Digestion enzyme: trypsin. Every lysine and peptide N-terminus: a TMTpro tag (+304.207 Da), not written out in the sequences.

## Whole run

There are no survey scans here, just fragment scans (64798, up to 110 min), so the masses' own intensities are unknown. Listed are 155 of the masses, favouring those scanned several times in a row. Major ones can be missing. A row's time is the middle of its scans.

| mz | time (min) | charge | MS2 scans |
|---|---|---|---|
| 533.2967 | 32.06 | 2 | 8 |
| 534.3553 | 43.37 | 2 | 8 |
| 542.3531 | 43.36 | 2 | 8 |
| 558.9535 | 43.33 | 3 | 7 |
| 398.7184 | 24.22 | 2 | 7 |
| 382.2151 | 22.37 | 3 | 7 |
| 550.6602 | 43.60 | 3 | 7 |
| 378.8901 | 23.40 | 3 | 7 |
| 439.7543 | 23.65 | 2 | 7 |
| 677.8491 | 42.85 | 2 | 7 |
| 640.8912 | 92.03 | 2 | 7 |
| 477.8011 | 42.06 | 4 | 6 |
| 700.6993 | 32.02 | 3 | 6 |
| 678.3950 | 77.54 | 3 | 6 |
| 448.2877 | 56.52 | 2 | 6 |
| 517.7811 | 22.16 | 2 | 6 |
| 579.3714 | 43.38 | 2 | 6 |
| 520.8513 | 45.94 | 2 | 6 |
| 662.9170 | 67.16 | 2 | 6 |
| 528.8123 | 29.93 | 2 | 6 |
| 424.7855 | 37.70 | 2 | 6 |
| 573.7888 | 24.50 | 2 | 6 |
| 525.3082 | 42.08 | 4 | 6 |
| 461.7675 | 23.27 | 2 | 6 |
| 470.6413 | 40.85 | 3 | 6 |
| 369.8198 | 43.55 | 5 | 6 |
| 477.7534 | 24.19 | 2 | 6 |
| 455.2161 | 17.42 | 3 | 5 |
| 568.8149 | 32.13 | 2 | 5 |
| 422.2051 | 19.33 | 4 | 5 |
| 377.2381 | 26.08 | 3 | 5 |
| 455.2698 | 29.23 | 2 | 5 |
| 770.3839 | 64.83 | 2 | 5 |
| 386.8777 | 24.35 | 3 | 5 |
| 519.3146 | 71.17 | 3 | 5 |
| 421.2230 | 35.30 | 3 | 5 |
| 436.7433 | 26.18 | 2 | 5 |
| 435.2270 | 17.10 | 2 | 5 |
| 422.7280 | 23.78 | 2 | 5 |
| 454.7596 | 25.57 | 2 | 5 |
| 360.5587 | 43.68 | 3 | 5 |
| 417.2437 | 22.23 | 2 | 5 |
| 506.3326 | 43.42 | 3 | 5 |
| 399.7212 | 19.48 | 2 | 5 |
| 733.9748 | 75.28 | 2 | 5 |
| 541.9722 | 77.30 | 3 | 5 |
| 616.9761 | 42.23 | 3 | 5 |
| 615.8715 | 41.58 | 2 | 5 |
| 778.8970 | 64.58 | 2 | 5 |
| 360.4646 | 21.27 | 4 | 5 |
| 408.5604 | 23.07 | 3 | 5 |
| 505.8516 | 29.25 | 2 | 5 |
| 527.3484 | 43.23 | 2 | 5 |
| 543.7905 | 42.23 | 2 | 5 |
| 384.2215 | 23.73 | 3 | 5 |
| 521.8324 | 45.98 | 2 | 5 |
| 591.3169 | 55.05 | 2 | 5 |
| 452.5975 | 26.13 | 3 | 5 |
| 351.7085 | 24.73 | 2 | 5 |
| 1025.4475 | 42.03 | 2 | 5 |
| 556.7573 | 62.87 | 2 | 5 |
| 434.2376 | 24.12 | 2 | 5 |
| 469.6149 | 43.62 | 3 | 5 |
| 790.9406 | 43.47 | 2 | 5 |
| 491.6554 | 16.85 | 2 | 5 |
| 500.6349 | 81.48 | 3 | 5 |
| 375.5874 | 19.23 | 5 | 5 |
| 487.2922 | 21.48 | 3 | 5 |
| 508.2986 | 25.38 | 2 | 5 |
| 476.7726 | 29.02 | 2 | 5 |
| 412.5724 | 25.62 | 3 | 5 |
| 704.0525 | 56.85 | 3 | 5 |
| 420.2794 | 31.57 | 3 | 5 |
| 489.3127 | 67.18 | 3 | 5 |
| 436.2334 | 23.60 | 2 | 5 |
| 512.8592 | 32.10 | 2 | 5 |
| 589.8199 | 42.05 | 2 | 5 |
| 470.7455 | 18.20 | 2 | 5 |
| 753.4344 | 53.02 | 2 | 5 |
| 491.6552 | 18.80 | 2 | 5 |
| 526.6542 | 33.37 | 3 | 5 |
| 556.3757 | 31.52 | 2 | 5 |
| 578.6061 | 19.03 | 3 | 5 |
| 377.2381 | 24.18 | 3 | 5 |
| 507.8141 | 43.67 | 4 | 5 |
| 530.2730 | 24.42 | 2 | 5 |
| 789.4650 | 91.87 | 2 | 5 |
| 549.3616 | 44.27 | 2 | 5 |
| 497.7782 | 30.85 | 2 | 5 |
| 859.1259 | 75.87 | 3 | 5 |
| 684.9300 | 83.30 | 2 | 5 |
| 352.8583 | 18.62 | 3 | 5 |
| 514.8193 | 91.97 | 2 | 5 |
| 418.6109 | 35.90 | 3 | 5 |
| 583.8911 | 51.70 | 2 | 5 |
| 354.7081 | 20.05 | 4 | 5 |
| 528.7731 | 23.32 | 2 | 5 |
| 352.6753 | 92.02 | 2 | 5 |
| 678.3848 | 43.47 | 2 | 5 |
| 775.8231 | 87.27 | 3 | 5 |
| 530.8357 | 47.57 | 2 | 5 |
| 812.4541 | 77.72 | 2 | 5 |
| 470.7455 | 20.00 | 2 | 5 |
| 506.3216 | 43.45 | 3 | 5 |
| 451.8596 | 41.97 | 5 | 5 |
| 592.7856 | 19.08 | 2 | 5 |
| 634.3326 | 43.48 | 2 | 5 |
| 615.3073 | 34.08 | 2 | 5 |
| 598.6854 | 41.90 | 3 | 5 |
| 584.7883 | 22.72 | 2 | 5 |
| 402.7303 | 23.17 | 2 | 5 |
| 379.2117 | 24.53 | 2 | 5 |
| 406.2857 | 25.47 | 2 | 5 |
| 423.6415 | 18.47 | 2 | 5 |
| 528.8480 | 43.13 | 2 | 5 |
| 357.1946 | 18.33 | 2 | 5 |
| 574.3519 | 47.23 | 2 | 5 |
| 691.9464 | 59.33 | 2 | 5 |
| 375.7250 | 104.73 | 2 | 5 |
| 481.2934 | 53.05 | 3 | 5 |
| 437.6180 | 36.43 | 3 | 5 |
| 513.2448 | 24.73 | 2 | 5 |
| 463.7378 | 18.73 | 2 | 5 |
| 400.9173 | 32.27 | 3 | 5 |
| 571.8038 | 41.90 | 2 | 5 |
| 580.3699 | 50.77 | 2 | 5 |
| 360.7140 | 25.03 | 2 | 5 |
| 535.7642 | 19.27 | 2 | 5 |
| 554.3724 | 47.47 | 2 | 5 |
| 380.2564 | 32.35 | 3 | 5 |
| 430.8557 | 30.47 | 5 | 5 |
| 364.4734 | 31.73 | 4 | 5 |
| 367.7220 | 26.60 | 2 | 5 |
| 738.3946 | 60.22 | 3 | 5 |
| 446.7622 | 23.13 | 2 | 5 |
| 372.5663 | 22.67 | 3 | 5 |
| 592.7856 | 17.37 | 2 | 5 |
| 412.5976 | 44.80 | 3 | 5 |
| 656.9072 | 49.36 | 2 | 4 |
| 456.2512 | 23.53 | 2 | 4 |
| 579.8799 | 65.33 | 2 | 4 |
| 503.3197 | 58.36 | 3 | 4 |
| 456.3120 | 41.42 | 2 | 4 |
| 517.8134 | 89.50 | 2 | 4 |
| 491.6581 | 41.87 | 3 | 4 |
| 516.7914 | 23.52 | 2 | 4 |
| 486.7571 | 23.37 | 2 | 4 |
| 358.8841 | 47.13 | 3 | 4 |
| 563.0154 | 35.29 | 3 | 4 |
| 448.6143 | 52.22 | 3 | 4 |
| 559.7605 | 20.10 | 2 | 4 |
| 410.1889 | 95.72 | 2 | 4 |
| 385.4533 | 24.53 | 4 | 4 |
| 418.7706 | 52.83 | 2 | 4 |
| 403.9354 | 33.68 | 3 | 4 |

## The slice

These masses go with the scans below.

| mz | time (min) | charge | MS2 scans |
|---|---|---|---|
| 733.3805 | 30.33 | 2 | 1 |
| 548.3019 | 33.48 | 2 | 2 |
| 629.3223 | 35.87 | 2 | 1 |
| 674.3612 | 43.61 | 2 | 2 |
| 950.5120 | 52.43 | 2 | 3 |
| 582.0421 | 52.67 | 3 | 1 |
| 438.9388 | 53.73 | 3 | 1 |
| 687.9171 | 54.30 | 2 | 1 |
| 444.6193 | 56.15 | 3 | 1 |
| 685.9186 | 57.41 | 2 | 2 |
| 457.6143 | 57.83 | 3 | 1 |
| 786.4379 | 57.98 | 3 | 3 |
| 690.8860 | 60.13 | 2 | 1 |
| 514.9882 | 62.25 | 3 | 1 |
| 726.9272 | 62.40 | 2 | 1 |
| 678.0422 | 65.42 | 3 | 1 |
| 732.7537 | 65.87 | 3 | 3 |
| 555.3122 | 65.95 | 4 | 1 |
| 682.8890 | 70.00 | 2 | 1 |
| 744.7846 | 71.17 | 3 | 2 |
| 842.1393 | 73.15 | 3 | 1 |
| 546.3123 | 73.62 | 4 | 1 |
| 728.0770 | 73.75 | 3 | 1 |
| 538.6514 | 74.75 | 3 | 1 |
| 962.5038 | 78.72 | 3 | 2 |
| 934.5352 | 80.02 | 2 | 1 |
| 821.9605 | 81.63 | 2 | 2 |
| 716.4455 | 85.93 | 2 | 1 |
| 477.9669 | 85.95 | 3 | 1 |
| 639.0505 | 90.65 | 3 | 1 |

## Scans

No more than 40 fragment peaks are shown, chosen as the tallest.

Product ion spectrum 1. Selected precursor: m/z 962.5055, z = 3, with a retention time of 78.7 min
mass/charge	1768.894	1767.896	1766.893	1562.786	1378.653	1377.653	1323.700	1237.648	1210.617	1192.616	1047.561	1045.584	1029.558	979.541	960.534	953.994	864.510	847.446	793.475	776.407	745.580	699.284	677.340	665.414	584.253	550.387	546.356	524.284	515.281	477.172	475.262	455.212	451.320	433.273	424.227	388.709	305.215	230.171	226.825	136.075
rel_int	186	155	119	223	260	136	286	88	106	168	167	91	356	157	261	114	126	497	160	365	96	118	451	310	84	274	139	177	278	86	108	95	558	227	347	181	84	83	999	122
Annotation:
* 136.075 = Y immonium
* 305.215 = whole tag
* 451.320 = y_1
* 455.212 = int PVEE
* 550.387 = y_2
* 584.253 = int PVEEE
* 665.414 = y_3
* 677.340 = b_4
* 699.284 = int PVEEED
* 776.407 = b_5
* 793.475 = y_4
* 847.446 = b_6
* 864.510 = y_5
* 960.534 = b_7
* 979.541 = y_6
* 1029.558 = b_8-H2O
* 1047.561 = b_8
* 1192.616 = b_9-H2O
* 1210.617 = b_9
* 1323.700 = b_10
* 1562.786 = y_11
Peptide call: EGADVAISYLPVEEEDAQDVK
Est. probability: 0.99
Alternative assignments: none in contention

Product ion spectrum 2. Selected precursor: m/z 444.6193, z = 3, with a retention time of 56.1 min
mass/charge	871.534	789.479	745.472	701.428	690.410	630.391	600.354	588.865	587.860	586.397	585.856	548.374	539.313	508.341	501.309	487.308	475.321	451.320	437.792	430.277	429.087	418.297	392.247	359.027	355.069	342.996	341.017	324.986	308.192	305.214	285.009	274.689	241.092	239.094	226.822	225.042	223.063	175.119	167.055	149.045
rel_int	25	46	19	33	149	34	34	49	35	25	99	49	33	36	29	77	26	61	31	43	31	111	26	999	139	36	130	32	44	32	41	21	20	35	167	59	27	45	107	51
Annotation:
* 175.119 = y_1
* 305.214 = whole tag
* 430.277 = y_4
* 487.308 = b_7 2+
* 501.309 = b_2-NH3
* 630.391 = y_6
* 701.428 = y_7
* 871.534 = y_9
Peptide call: RGLASIALAR
Est. probability: 0.90
Alternative assignments: none in contention

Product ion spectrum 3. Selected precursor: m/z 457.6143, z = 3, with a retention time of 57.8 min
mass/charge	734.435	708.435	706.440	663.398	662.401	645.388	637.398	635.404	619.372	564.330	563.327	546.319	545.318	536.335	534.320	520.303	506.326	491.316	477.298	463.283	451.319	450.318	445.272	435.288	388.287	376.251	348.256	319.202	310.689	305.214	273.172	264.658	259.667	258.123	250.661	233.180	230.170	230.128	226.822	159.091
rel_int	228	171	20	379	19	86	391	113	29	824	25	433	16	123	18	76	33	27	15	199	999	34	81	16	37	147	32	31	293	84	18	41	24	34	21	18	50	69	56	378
Annotation:
* 159.091 = W immonium
* 230.128 = int AW-CO
* 258.123 = int AW
* 305.214 = whole tag
* 310.689 = y_2-NH3 2+
* 319.202 = y_2 2+
* 348.256 = a_1
* 376.251 = b_1
* 435.288 = a_2
* 445.272 = b_2-H2O
* 451.319 = y_1
* 463.283 = b_2
* 536.335 = a_3
* 546.319 = b_3-H2O
* 564.330 = b_3
* 635.404 = a_4
* 637.398 = y_2
* 645.388 = b_4-H2O
* 663.398 = b_4
* 706.440 = a_5
* 708.435 = y_3
* 734.435 = b_5
Peptide call: ASTVAWK
Est. probability: 0.99
Alternative assignments: none in contention

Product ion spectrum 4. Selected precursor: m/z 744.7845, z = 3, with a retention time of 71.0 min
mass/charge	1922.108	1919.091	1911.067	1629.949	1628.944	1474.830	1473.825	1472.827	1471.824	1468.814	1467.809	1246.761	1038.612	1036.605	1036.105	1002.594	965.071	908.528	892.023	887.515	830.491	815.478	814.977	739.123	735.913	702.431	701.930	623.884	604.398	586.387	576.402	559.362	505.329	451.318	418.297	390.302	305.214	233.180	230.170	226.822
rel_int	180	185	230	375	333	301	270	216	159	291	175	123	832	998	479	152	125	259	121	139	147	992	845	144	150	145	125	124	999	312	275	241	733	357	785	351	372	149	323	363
Annotation:
* 305.214 = whole tag
* 390.302 = a_1
* 418.297 = b_1
* 451.318 = y_1
* 505.329 = b_2
* 559.362 = y_4 2+
* 576.402 = a_3
* 586.387 = b_3-H2O
* 604.398 = b_3
* 623.884 = y_5 2+
* 701.930 = y_7 2+
* 702.431 = y_7 2+ isotope
* 814.977 = y_9 2+
* 815.478 = y_9 2+ isotope
* 830.491 = b_5
* 887.515 = b_6
* 1246.761 = y_5
* 1628.944 = y_9
* 1629.949 = y_9 isotope
Peptide call: ISVPEGVESFKK
Est. probability: 0.99
Alternative assignments: none in contention

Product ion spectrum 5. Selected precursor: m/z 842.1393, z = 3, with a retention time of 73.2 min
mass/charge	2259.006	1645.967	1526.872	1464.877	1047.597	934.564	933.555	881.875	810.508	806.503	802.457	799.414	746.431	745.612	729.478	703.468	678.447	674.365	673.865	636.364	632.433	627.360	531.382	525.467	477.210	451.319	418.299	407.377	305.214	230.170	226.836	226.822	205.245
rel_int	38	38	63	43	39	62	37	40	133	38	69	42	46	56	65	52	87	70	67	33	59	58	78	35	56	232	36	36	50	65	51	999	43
Annotation:
* 305.214 = whole tag
* 418.299 = b_1
* 451.319 = y_1
* 531.382 = b_2
* 632.433 = b_3
* 678.447 = y_3
* 703.468 = b_4
* 806.503 = y_4
* 933.555 = b_6
* 934.564 = y_5
* 1047.597 = b_7
Peptide call: LITATENGNQLMQQNIK
Est. probability: 0.99
Alternative assignments: none in contention

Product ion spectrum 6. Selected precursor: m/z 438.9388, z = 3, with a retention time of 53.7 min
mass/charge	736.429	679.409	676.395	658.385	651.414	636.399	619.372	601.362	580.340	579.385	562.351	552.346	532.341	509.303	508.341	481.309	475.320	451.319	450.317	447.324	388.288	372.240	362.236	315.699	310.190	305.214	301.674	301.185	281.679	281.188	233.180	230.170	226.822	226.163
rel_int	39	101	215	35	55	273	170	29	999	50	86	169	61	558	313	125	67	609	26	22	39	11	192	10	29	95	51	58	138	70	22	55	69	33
Annotation:
* 226.163 = y_1 2+
* 281.679 = y_2-NH3 2+
* 305.214 = whole tag
* 310.190 = y_3-NH3 2+
* 362.236 = b_1
* 451.319 = y_1
* 481.309 = a_2
* 509.303 = b_2
* 552.346 = a_3
* 562.351 = y_2-NH3
* 580.340 = b_3
* 619.372 = y_3-NH3
* 636.399 = y_3
* 651.414 = a_4
* 679.409 = b_4
* 736.429 = b_5
Peptide call: GFAVGQK
Est. probability: 0.95
Alternative assignments: none in contention

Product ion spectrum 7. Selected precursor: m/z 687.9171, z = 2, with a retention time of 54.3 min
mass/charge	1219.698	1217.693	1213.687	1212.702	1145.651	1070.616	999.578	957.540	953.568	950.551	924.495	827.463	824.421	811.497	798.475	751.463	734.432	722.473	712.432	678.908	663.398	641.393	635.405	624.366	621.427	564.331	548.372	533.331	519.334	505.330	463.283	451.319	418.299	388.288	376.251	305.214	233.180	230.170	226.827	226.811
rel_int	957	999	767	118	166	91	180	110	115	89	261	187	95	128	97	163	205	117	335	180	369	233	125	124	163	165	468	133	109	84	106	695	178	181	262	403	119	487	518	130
Compared with scan 3, the neutral mass is about 4.00 Da heavier. The peaks in common include that scan's b_1, b_2, b_3, b_4, b_5 and y_1. Shifted by that mass: that scan's y_2 to 641.393, y_3 to 712.432.
Annotation:
* 305.214 = whole tag
* 376.251 = b_1
* 451.319 = y_1
* 463.283 = b_2
* 564.331 = b_3
* 624.366 = y_2-NH3
* 635.405 = a_4
* 641.393 = y_2
* 663.398 = b_4
* 678.908 = precursor-H2O 2+
* 712.432 = y_3
* 734.432 = b_5
* 811.497 = y_4
* 999.578 = y_6
Peptide call: ASTVAW[Trp->Kynurenin]K
Est. probability: 0.90
Alternative assignments: none in contention

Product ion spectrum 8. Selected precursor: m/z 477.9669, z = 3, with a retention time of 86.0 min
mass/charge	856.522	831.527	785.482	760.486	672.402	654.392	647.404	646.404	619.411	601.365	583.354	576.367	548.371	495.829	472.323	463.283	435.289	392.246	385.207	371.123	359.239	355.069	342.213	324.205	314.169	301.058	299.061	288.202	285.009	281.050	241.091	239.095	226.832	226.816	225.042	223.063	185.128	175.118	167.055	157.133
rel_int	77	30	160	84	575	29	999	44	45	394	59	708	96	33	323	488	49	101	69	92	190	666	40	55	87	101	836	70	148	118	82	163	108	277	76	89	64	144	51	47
Annotation:
* 157.133 = int AL-CO
* 175.118 = y_1
* 185.128 = int AL
* 288.202 = y_2
* 314.169 = int LAE
* 342.213 = y_3-NH3
* 359.239 = y_3
* 385.207 = int ALAE
* 392.246 = b_1
* 435.289 = a_2
* 463.283 = b_2
* 472.323 = y_4
* 548.371 = a_3
* 576.367 = b_3
* 583.354 = y_5-H2O
* 601.365 = y_5
* 619.411 = a_4
* 647.404 = b_4
* 654.392 = y_6-H2O
* 672.402 = y_6
* 760.486 = b_5
* 785.482 = y_7
* 831.527 = b_6
* 856.522 = y_8
Peptide call: SALALAELAIR
Est. probability: 0.99
Alternative assignments: none in contention

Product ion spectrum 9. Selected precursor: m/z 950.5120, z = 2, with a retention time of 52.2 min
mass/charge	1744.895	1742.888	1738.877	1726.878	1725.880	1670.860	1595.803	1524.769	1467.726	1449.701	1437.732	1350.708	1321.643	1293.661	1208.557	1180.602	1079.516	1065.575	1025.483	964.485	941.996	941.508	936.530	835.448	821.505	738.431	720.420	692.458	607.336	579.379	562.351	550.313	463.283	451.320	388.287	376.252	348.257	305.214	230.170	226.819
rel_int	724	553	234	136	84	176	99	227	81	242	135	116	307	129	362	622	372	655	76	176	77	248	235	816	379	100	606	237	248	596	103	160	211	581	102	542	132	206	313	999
Annotation:
* 305.214 = whole tag
* 348.257 = a_1
* 376.252 = b_1
* 451.320 = y_1
* 463.283 = b_2
* 550.313 = b_3
* 562.351 = y_2-NH3
* 579.379 = y_2
* 607.336 = b_4
* 692.458 = y_3
* 720.420 = b_5
* 821.505 = y_4
* 835.448 = b_6
* 936.530 = y_5
* 941.508 = precursor-H2O 2+
* 941.996 = precursor-NH3 2+
* 964.485 = b_7
* 1065.575 = y_6
* 1079.516 = b_8
* 1180.602 = y_7
* 1208.557 = b_9
* 1321.643 = b_10
* 1350.708 = y_9
* 1437.732 = y_10
* 1449.701 = b_11
* 1524.769 = y_11
Peptide call: ASSGLN[Deamidated]EDEIQK
Est. probability: 0.99
Alternative assignments: none in contention

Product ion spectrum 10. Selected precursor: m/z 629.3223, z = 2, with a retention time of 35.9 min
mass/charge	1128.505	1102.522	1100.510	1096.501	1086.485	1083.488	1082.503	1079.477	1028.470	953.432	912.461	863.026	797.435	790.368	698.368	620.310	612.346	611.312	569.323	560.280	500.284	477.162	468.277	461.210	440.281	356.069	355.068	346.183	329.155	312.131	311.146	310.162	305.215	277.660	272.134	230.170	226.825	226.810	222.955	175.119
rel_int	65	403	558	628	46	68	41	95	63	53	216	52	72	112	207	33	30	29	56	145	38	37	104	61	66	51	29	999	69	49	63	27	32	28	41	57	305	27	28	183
Annotation:
* 175.119 = y_1
* 272.134 = y_2-NH3
* 305.215 = whole tag
* 329.155 = y_3-NH3
* 346.183 = y_3
* 440.281 = a_1
* 461.210 = y_4
* 468.277 = b_1
* 560.280 = y_5
* 569.323 = b_2
* 698.368 = b_3
* 790.368 = y_7
* 797.435 = b_4
* 912.461 = b_5
Peptide call: YTEVDGNR
Est. probability: 0.99
Alternative assignments: none in contention

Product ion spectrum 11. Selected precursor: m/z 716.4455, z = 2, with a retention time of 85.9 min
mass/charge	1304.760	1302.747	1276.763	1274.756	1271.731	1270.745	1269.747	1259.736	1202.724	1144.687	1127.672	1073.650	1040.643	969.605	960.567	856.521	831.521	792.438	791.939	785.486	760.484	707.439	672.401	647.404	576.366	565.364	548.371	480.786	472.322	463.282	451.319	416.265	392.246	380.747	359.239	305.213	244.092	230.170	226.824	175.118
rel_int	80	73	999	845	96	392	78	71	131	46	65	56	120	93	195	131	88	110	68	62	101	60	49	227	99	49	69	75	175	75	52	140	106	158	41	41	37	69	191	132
The same neutral mass as scan 8, in a different charge state and at about the same time. Shared peaks include that scan's b_5, b_6, y_1, y_3, y_4, y_6, y_7 and y_8.
Annotation:
* 175.118 = y_1
* 305.213 = whole tag
* 359.239 = y_3
* 392.246 = b_1
* 463.282 = b_2
* 472.322 = y_4
* 548.371 = a_3
* 576.366 = b_3
* 647.404 = b_4
* 672.401 = y_6
* 707.439 = precursor-H2O 2+
* 760.484 = b_5
* 785.486 = y_7
* 831.521 = b_6
* 856.521 = y_8
* 960.567 = b_7
* 969.605 = y_9
* 1040.643 = y_10
* 1073.650 = b_8
* 1144.687 = b_9
Peptide call: SALALAELAIR
Est. probability: 0.99
Alternative assignments: none in contention

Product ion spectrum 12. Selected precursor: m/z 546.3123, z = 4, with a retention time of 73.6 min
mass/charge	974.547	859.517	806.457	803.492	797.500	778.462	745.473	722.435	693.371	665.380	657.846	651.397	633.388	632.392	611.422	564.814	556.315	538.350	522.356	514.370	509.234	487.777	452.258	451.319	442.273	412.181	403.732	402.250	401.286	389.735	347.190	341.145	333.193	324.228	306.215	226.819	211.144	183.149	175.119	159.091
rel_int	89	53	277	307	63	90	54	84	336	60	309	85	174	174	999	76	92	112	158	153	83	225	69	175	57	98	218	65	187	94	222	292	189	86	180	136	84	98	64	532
Annotation:
* 159.091 = W immonium
* 175.119 = y_1
* 183.149 = int LP-CO
* 211.144 = int LP
* 306.215 = y_5 2+
* 324.228 = int PIL
* 341.145 = int PGAD
* 347.190 = b_3 2+
* 401.286 = y_3
* 403.732 = b_4 2+
* 412.181 = int PGADA
* 442.273 = b_1
* 452.258 = b_5 2+
* 487.777 = b_6 2+
* 509.234 = int PAPGAD
* 514.370 = y_4
* 556.315 = b_2
* 564.814 = b_8 2+
* 611.422 = y_5
* 657.846 = b_10 2+
* 665.380 = a_3
* 693.371 = b_3
* 778.462 = a_4
* 797.500 = y_6
* 806.457 = b_4
* 974.547 = b_6
Peptide call: HNHLPAPGADAWPILIR
Est. probability: 0.99
Alternative assignments: none in contention
Probable second peptide in the scan: GLTGLGLAEAK (3+), giving y_1 451.319, y_2 522.356, b_4 633.388, y_3 651.397, y_4 722.435, b_6 803.492

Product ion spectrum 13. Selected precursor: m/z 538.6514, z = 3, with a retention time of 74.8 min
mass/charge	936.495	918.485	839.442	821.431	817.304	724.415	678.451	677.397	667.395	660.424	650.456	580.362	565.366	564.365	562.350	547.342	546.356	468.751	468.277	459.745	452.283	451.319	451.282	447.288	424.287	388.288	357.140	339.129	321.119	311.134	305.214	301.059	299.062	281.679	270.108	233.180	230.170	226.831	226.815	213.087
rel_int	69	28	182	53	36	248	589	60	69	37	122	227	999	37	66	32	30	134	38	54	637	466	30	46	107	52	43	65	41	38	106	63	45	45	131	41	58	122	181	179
Annotation:
* 213.087 = int PD
* 270.108 = int PDG
* 281.679 = y_2-H2O 2+
* 305.214 = whole tag
* 357.140 = int PDGS
* 424.287 = a_1
* 451.319 = y_1
* 452.283 = b_1
* 459.745 = y_6-H2O 2+
* 468.751 = y_6 2+
* 562.350 = y_2-H2O
* 565.366 = b_2
* 580.362 = y_2
* 650.456 = a_3
* 667.395 = y_3
* 678.451 = b_3
* 724.415 = y_4
* 821.431 = y_5-H2O
* 839.442 = y_5
* 918.485 = y_6-H2O
* 936.495 = y_6
Peptide call: FLLPDGSEK
Est. probability: 0.99
Alternative assignments: none in contention

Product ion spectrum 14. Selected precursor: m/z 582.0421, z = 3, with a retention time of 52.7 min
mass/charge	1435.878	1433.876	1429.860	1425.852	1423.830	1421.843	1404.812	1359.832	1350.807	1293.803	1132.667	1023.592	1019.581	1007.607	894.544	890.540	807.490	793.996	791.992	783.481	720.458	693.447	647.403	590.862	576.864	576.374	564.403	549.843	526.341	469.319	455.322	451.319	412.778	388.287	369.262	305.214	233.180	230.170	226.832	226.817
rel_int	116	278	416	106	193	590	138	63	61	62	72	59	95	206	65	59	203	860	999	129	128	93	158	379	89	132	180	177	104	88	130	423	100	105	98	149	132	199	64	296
Annotation:
* 305.214 = whole tag
* 369.262 = b_1 2+
* 412.778 = b_2 2+
* 451.319 = y_1
* 469.319 = b_3 2+
* 526.341 = b_4 2+
* 564.403 = y_2
* 590.862 = b_5 2+
* 647.403 = b_6 2+
* 693.447 = y_3
* 807.490 = y_4
* 1007.607 = y_6
* 1293.803 = b_6
Peptide call: KSLNEIK
Est. probability: 0.99
Alternative assignments: none in contention

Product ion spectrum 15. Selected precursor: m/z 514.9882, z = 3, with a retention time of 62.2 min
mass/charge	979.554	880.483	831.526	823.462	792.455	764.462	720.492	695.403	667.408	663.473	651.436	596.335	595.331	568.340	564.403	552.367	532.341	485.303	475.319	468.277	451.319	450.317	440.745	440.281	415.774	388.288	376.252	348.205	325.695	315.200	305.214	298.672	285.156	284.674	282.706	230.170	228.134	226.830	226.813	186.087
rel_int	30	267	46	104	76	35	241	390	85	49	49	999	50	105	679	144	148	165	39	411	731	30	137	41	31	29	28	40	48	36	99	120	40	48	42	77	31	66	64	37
Annotation:
* 186.087 = int QG
* 228.134 = int QV
* 282.706 = y_2 2+
* 285.156 = int VQG
* 305.214 = whole tag
* 440.281 = a_1
* 451.319 = y_1
* 468.277 = b_1
* 564.403 = y_2
* 568.340 = a_2
* 596.335 = b_2
* 663.473 = y_3
* 667.408 = a_3
* 695.403 = b_3
* 720.492 = y_4
* 823.462 = b_4
* 831.526 = y_5-NH3
* 880.483 = b_5
* 979.554 = b_6
Peptide call: YQVQGVLK
Est. probability: 0.99
Alternative assignments: none in contention

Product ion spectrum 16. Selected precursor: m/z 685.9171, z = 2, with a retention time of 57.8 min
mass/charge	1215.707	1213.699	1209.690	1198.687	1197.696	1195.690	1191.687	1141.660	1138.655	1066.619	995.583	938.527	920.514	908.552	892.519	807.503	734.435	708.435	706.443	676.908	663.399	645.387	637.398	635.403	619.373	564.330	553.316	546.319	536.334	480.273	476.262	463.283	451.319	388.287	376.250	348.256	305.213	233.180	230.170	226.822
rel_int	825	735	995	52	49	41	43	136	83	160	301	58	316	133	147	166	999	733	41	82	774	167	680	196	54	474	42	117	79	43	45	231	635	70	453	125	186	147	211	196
The same neutral mass as scan 3, at another charge and at about the same time. Shared peaks include that scan's b_1, b_2, b_3, b_4, b_5, y_1, y_2 and y_3.
Annotation:
* 305.213 = whole tag
* 348.256 = a_1
* 376.250 = b_1
* 451.319 = y_1
* 463.283 = b_2
* 536.334 = a_3
* 546.319 = b_3-H2O
* 564.330 = b_3
* 635.403 = a_4
* 637.398 = y_2
* 645.387 = b_4-H2O
* 663.399 = b_4
* 676.908 = precursor-H2O 2+
* 706.443 = a_5
* 708.435 = y_3
* 734.435 = b_5
* 807.503 = y_4
* 892.519 = a_6
* 908.552 = y_5
* 920.514 = b_6
* 995.583 = y_6
Peptide call: ASTVAWK
Est. probability: 0.99
Alternative assignments: none in contention

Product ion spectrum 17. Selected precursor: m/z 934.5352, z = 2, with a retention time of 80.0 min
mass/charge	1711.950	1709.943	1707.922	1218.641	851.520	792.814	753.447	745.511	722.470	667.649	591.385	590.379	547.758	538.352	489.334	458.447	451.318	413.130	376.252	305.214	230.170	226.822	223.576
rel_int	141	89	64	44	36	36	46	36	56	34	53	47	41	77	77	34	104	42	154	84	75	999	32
Annotation:
* 305.214 = whole tag
* 376.252 = b_1
* 451.318 = y_1
* 489.334 = b_2
* 538.352 = y_2
* 590.379 = b_3
* 722.470 = y_4
* 753.447 = b_4
* 851.520 = y_5
Peptide call: ALTYYTEALSK
Est. probability: 0.99
Alternative assignments: none in contention

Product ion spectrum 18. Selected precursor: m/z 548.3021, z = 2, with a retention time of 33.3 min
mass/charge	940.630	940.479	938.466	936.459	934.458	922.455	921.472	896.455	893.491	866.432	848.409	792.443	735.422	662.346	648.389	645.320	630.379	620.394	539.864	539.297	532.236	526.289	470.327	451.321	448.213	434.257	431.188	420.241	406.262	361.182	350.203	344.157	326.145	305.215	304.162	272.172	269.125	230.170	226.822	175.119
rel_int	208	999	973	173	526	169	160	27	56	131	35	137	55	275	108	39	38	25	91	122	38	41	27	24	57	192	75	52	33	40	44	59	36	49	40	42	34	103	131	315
Annotation:
* 175.119 = y_1
* 304.162 = y_2
* 305.215 = whole tag
* 344.157 = y_3-NH3
* 361.182 = y_3
* 406.262 = a_1
* 431.188 = y_4-NH3
* 434.257 = b_1
* 448.213 = y_4
* 532.236 = y_5-NH3
* 539.297 = precursor-H2O 2+
* 620.394 = a_3
* 630.379 = b_3-H2O
* 645.320 = y_6-NH3
* 648.389 = b_3
* 662.346 = y_6
* 735.422 = b_4
* 792.443 = b_5
Peptide call: ELTSGER
Est. probability: 0.99
Alternative assignments: none in contention

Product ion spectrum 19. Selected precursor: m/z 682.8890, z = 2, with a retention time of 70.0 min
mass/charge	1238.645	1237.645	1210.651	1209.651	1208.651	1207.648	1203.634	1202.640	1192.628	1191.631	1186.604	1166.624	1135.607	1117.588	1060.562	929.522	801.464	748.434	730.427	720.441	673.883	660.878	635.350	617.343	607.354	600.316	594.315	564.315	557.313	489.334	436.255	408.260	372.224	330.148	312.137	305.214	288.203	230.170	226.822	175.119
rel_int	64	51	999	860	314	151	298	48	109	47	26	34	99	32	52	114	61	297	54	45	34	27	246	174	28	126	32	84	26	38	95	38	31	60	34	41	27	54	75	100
Annotation:
* 175.119 = y_1
* 288.203 = y_2
* 305.214 = whole tag
* 312.137 = int PMT-H2O
* 330.148 = int PMT
* 372.224 = y_3-NH3
* 408.260 = a_1
* 436.255 = b_1
* 564.315 = b_2
* 600.316 = y_5-NH3
* 607.354 = a_3
* 617.343 = y_5
* 635.350 = b_3
* 673.883 = precursor-H2O 2+
* 720.441 = a_4
* 730.427 = y_6
* 748.434 = b_4
* 801.464 = y_7
* 929.522 = y_8
Peptide call: MQAIPMTLR
Est. probability: 0.99
Alternative assignments: none in contention

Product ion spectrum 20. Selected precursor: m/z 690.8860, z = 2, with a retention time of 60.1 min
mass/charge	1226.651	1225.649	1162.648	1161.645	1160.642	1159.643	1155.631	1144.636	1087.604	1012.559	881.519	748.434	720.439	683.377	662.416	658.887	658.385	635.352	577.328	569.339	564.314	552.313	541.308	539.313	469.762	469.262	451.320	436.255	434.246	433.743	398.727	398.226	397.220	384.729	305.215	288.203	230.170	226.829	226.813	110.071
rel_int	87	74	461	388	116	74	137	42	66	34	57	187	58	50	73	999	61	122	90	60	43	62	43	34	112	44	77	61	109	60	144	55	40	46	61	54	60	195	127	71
Compared with scan 19, the neutral mass is about 15.99 Da heavier. The peaks in common include scan 19's b_1, b_2, b_3, b_4 and y_2.
Annotation:
* 288.203 = y_2
* 305.215 = whole tag
* 436.255 = b_1
* 564.314 = b_2
* 569.339 = y_5-CH4SO
* 635.352 = b_3
* 658.887 = precursor-CH4SO 2+
* 720.439 = a_4
* 748.434 = b_4
* 881.519 = y_8-CH4SO
Peptide call: MQAIPM[Oxidation]TLR
Est. probability: 0.90
Alternative assignments: none in contention

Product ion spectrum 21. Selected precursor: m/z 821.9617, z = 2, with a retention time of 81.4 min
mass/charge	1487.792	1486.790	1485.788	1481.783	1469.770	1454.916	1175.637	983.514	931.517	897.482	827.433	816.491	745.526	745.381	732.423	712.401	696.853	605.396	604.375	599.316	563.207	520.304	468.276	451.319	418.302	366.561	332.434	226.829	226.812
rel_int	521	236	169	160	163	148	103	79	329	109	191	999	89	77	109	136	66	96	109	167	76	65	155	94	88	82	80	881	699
Annotation:
* 468.276 = b_1
* 599.316 = b_2
* 712.401 = b_3
* 816.491 = y_8
* 827.433 = b_4
* 931.517 = y_9
* 983.514 = b_6
* 1175.637 = y_11
Peptide call: YMIN[Deamidated]GVLTLASR
Est. probability: 0.80
Alternative assignments: none in contention

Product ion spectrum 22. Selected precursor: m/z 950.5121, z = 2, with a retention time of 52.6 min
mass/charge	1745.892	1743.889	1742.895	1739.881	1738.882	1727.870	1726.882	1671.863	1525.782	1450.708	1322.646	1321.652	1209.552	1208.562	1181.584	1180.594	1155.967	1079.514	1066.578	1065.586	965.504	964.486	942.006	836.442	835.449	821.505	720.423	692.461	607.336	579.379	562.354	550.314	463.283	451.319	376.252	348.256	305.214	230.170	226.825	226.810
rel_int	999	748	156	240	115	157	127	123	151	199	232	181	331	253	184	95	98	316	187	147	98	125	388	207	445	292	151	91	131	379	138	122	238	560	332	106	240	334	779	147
Same precursor as scan 9 and at about the same time. Shared peaks include scan 9's b_9, b_10, y_1, y_2, y_3, y_4, y_6 and y_7.
Annotation:
* 305.214 = whole tag
* 348.256 = a_1
* 376.252 = b_1
* 451.319 = y_1
* 463.283 = b_2
* 550.314 = b_3
* 562.354 = y_2-NH3
* 579.379 = y_2
* 607.336 = b_4
* 692.461 = y_3
* 720.423 = b_5
* 821.505 = y_4
* 835.449 = b_6
* 942.006 = precursor-NH3 2+
* 964.486 = b_7
* 1065.586 = y_6
* 1079.514 = b_8
* 1180.594 = y_7
* 1208.562 = b_9
* 1321.652 = b_10
* 1322.646 = b_10 isotope
Peptide call: ASSGLN[Deamidated]EDEIQK
Est. probability: 0.99
Alternative assignments: none in contention

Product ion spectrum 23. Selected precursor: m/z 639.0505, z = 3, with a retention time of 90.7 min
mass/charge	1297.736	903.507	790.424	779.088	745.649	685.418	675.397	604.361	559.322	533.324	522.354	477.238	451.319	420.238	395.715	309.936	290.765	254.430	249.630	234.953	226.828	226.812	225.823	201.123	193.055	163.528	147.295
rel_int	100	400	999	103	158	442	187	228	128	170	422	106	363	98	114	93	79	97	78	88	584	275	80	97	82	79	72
Annotation:
* 420.238 = b_1
* 451.319 = y_1
* 522.354 = y_2
* 533.324 = b_2
* 604.361 = b_3
* 675.397 = b_4
* 685.418 = y_3
* 790.424 = b_5
* 903.507 = b_6
Peptide call: DIAADLLTLYAK
Est. probability: 0.99
Alternative assignments: none in contention

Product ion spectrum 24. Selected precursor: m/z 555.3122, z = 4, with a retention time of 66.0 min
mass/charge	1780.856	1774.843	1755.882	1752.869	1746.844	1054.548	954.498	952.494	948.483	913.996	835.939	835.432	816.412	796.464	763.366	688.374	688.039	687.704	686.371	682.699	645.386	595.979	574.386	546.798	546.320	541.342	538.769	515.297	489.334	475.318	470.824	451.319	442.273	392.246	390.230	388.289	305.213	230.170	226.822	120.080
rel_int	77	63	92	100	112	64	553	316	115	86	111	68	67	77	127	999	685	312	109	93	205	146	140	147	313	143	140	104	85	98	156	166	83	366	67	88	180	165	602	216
Annotation:
* 120.080 = F immonium
* 305.213 = whole tag
* 392.246 = b_1
* 451.319 = y_1
* 470.824 = y_3 2+
* 546.320 = b_3
* 645.386 = b_4
* 913.996 = y_11 2+
Peptide call: SPGVFFDSDKGK and a sodium ion in place of a proton (+21.982 Da), position not fixed by the fragments
Est. probability: 0.40
Alternative assignments: none in contention

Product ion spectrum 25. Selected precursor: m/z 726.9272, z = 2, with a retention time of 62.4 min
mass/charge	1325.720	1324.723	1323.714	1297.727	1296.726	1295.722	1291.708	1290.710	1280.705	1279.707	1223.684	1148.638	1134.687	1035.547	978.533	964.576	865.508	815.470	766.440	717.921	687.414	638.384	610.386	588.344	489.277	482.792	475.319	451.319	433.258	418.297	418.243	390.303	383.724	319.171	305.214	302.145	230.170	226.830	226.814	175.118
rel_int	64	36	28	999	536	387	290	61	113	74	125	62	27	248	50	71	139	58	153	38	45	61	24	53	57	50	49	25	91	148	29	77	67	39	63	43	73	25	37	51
Annotation:
* 175.118 = y_1
* 302.145 = y_3-NH3
* 305.214 = whole tag
* 319.171 = y_3
* 390.303 = a_1
* 418.243 = y_4
* 418.297 = b_1
* 475.319 = b_2
* 489.277 = y_5
* 588.344 = y_6
* 610.386 = a_3
* 638.384 = b_3
* 687.414 = y_7
* 717.921 = precursor-H2O 2+
* 766.440 = b_4
* 815.470 = y_8
* 865.508 = b_5
* 964.576 = b_6
* 978.533 = y_9
* 1035.547 = y_10
* 1134.687 = b_8
Peptide call: LGYQVVAVSGR
Est. probability: 0.99
Alternative assignments: none in contention

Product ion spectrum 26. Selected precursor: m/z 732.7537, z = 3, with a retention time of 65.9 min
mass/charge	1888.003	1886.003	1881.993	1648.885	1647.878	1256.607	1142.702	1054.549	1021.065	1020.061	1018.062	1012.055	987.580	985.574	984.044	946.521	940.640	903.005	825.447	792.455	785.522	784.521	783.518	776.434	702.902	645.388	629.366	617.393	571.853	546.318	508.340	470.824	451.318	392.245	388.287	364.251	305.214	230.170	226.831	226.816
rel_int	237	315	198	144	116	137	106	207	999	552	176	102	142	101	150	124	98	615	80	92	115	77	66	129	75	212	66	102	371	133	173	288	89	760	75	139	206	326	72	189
Annotation:
* 305.214 = whole tag
* 364.251 = a_1
* 392.245 = b_1
* 451.318 = y_1
* 470.824 = y_3 2+
* 508.340 = y_2
* 546.318 = b_3
* 571.853 = y_5 2+
* 617.393 = a_4
* 629.366 = y_6 2+
* 645.388 = b_4
* 702.902 = y_7 2+
* 776.434 = y_8 2+
* 792.455 = b_5
* 903.005 = y_11 2+
* 940.640 = y_3
* 1054.549 = b_7
* 1142.702 = y_5
* 1256.607 = b_9
Peptide call: SPGVFFDSDKGK
Est. probability: 0.99
Alternative assignments: none in contention

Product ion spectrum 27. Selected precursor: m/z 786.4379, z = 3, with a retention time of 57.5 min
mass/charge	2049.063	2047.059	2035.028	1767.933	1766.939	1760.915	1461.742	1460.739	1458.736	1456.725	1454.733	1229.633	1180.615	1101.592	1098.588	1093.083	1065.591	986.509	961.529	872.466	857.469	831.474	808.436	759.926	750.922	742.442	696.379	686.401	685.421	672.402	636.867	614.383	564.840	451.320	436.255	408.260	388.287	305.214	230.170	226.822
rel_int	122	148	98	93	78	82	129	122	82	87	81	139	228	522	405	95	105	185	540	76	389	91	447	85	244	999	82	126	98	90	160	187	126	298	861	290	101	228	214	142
Annotation:
* 305.214 = whole tag
* 408.260 = a_1
* 436.255 = b_1
* 451.320 = y_1
* 564.840 = b_4 2+
* 614.383 = y_2
* 636.867 = b_6 2+
* 685.421 = y_3
* 686.401 = b_7 2+
* 742.442 = y_4
* 750.922 = b_8 2+
* 808.436 = b_9 2+
* 831.474 = y_10 2+
* 857.469 = y_5
* 872.466 = b_11 2+
* 961.529 = y_12 2+
* 986.509 = y_6
* 1229.633 = y_9
Peptide call: MPYKGSVEN[Deamidated]GAYK
Est. probability: 0.99
Alternative assignments: none in contention

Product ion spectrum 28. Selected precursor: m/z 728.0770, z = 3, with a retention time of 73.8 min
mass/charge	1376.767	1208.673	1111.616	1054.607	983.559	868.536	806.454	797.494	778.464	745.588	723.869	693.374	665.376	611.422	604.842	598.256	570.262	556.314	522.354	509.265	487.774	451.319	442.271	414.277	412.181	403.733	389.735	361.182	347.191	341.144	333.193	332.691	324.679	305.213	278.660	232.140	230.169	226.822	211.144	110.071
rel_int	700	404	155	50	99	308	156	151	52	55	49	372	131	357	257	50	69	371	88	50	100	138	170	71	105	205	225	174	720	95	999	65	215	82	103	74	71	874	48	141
The same neutral mass as scan 12, at another charge and at about the same time. Shared peaks include scan 12's b_2, b_3, b_3 2+, b_4, b_4 2+, b_6 2+, y_5 and y_6.
Annotation:
* 110.071 = H immonium
* 211.144 = int LP
* 278.660 = b_2 2+
* 305.213 = whole tag
* 341.144 = int PGAD
* 347.191 = b_3 2+
* 403.733 = b_4 2+
* 412.181 = int PGADA
* 414.277 = a_1
* 442.271 = b_1
* 487.774 = b_6 2+
* 556.314 = b_2
* 598.256 = int PGADAW
* 604.842 = y_11 2+
* 611.422 = y_5
* 665.376 = a_3
* 693.374 = b_3
* 778.464 = a_4
* 797.494 = y_6
* 806.454 = b_4
* 868.536 = y_7
* 983.559 = y_8
* 1054.607 = y_9
* 1111.616 = y_10
* 1208.673 = y_11
* 1376.767 = y_13
Peptide call: HNHLPAPGADAWPILIR
Est. probability: 0.99
Alternative assignments: none in contention

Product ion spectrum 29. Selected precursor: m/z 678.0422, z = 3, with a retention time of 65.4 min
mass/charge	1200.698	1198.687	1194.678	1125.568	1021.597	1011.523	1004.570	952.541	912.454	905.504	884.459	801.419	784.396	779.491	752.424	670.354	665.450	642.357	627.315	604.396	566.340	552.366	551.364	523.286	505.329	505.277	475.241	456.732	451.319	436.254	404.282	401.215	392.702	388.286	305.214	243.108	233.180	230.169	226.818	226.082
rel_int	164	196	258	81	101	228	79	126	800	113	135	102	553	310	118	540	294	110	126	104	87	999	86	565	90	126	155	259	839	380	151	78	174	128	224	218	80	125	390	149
Annotation:
* 243.108 = int NQ
* 305.214 = whole tag
* 436.254 = b_1
* 451.319 = y_1
* 505.277 = b_2-H2O
* 523.286 = b_2
* 552.366 = y_2
* 642.357 = a_3
* 665.450 = y_3
* 670.354 = b_3
* 779.491 = y_4
* 784.396 = b_4
* 884.459 = a_5
* 912.454 = b_5
* 1004.570 = y_6-NH3
* 1011.523 = b_6
* 1021.597 = y_6
* 1125.568 = b_7
Peptide call: MSFNQVNQNLTK
Est. probability: 0.99
Alternative assignments: none in contention

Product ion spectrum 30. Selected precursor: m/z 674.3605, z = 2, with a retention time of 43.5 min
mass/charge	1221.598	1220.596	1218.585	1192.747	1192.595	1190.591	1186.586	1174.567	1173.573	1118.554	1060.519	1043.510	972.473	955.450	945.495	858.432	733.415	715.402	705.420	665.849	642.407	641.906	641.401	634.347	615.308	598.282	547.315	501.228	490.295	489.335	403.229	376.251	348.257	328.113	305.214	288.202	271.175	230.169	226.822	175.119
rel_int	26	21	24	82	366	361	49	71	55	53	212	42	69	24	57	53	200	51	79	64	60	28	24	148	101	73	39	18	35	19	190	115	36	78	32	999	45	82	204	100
Annotation:
* 175.119 = y_1
* 271.175 = y_2-NH3
* 288.202 = y_2
* 305.214 = whole tag
* 328.113 = int PDD
* 348.257 = a_1
* 376.251 = b_1
* 403.229 = y_3
* 490.295 = b_2
* 501.228 = y_4-NH3
* 547.315 = b_3
* 598.282 = y_5-NH3
* 615.308 = y_5
* 634.347 = b_4
* 665.849 = precursor-NH3 2+
* 705.420 = a_5
* 715.402 = b_5-H2O
* 733.415 = b_5
* 858.432 = y_8
* 945.495 = b_7
* 955.450 = y_9-NH3
* 972.473 = y_9
* 1060.519 = b_8
Peptide call: ANGSVPDDLR
Est. probability: 0.99
Alternative assignments: none in contention

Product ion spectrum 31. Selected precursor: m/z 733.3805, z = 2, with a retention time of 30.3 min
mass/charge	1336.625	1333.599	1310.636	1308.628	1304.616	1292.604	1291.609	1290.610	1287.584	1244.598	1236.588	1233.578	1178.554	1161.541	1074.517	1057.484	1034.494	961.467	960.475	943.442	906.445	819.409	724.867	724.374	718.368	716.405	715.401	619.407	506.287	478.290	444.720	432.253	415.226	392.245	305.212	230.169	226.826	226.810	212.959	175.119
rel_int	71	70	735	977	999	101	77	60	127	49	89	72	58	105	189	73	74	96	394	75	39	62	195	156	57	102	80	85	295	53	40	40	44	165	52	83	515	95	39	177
Annotation:
* 175.119 = y_1
* 305.212 = whole tag
* 392.245 = b_1
* 415.226 = y_4-NH3
* 432.253 = y_4
* 478.290 = a_2
* 506.287 = b_2
* 724.374 = precursor-H2O 2+
* 724.867 = precursor-NH3 2+
* 819.409 = b_5
* 906.445 = b_6
* 943.442 = y_9-NH3
* 960.475 = y_9
* 1034.494 = b_7
* 1057.484 = y_10-NH3
* 1074.517 = y_10
* 1161.541 = b_9-NH3
* 1178.554 = b_9
Peptide call: SNPESSQGSLR
Est. probability: 0.99
Alternative assignments: none in contention

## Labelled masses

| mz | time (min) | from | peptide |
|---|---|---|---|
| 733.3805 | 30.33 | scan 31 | SNPESSQGSLR |
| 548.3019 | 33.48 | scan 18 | ELTSGER |
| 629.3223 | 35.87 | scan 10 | YTEVDGNR |
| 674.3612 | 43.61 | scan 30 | ANGSVPDDLR |
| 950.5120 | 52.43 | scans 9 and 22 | ASSGLN[Deamidated]EDEIQK |
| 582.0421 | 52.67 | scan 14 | KSLNEIK |
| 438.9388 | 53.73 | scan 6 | GFAVGQK |
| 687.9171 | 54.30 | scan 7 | ASTVAW[Trp->Kynurenin]K |
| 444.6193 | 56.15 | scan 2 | RGLASIALAR |
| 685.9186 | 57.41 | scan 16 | ASTVAWK |
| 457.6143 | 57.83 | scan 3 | ASTVAWK |
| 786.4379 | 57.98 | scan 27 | MPYKGSVEN[Deamidated]GAYK |
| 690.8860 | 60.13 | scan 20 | MQAIPM[Oxidation]TLR |
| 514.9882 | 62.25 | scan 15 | YQVQGVLK |
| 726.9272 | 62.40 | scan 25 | LGYQVVAVSGR |
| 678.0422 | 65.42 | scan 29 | MSFNQVNQNLTK |
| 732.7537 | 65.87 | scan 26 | SPGVFFDSDKGK |
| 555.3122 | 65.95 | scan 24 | SPGVFFDSDKGK with a sodium ion in place of a proton (+21.982 Da) (unlocalised) (only a guess) |
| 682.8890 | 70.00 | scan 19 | MQAIPMTLR |
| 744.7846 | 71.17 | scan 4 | ISVPEGVESFKK |
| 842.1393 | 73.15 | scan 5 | LITATENGNQLMQQNIK |
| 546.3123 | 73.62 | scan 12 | HNHLPAPGADAWPILIR |
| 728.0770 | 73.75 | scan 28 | HNHLPAPGADAWPILIR |
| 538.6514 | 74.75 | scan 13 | FLLPDGSEK |
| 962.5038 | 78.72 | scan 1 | EGADVAISYLPVEEEDAQDVK |
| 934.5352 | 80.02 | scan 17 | ALTYYTEALSK |
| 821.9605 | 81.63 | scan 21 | YMIN[Deamidated]GVLTLASR (uncertain) |
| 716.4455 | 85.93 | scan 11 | SALALAELAIR |
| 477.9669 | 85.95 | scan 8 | SALALAELAIR |
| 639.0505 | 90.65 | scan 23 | DIAADLLTLYAK |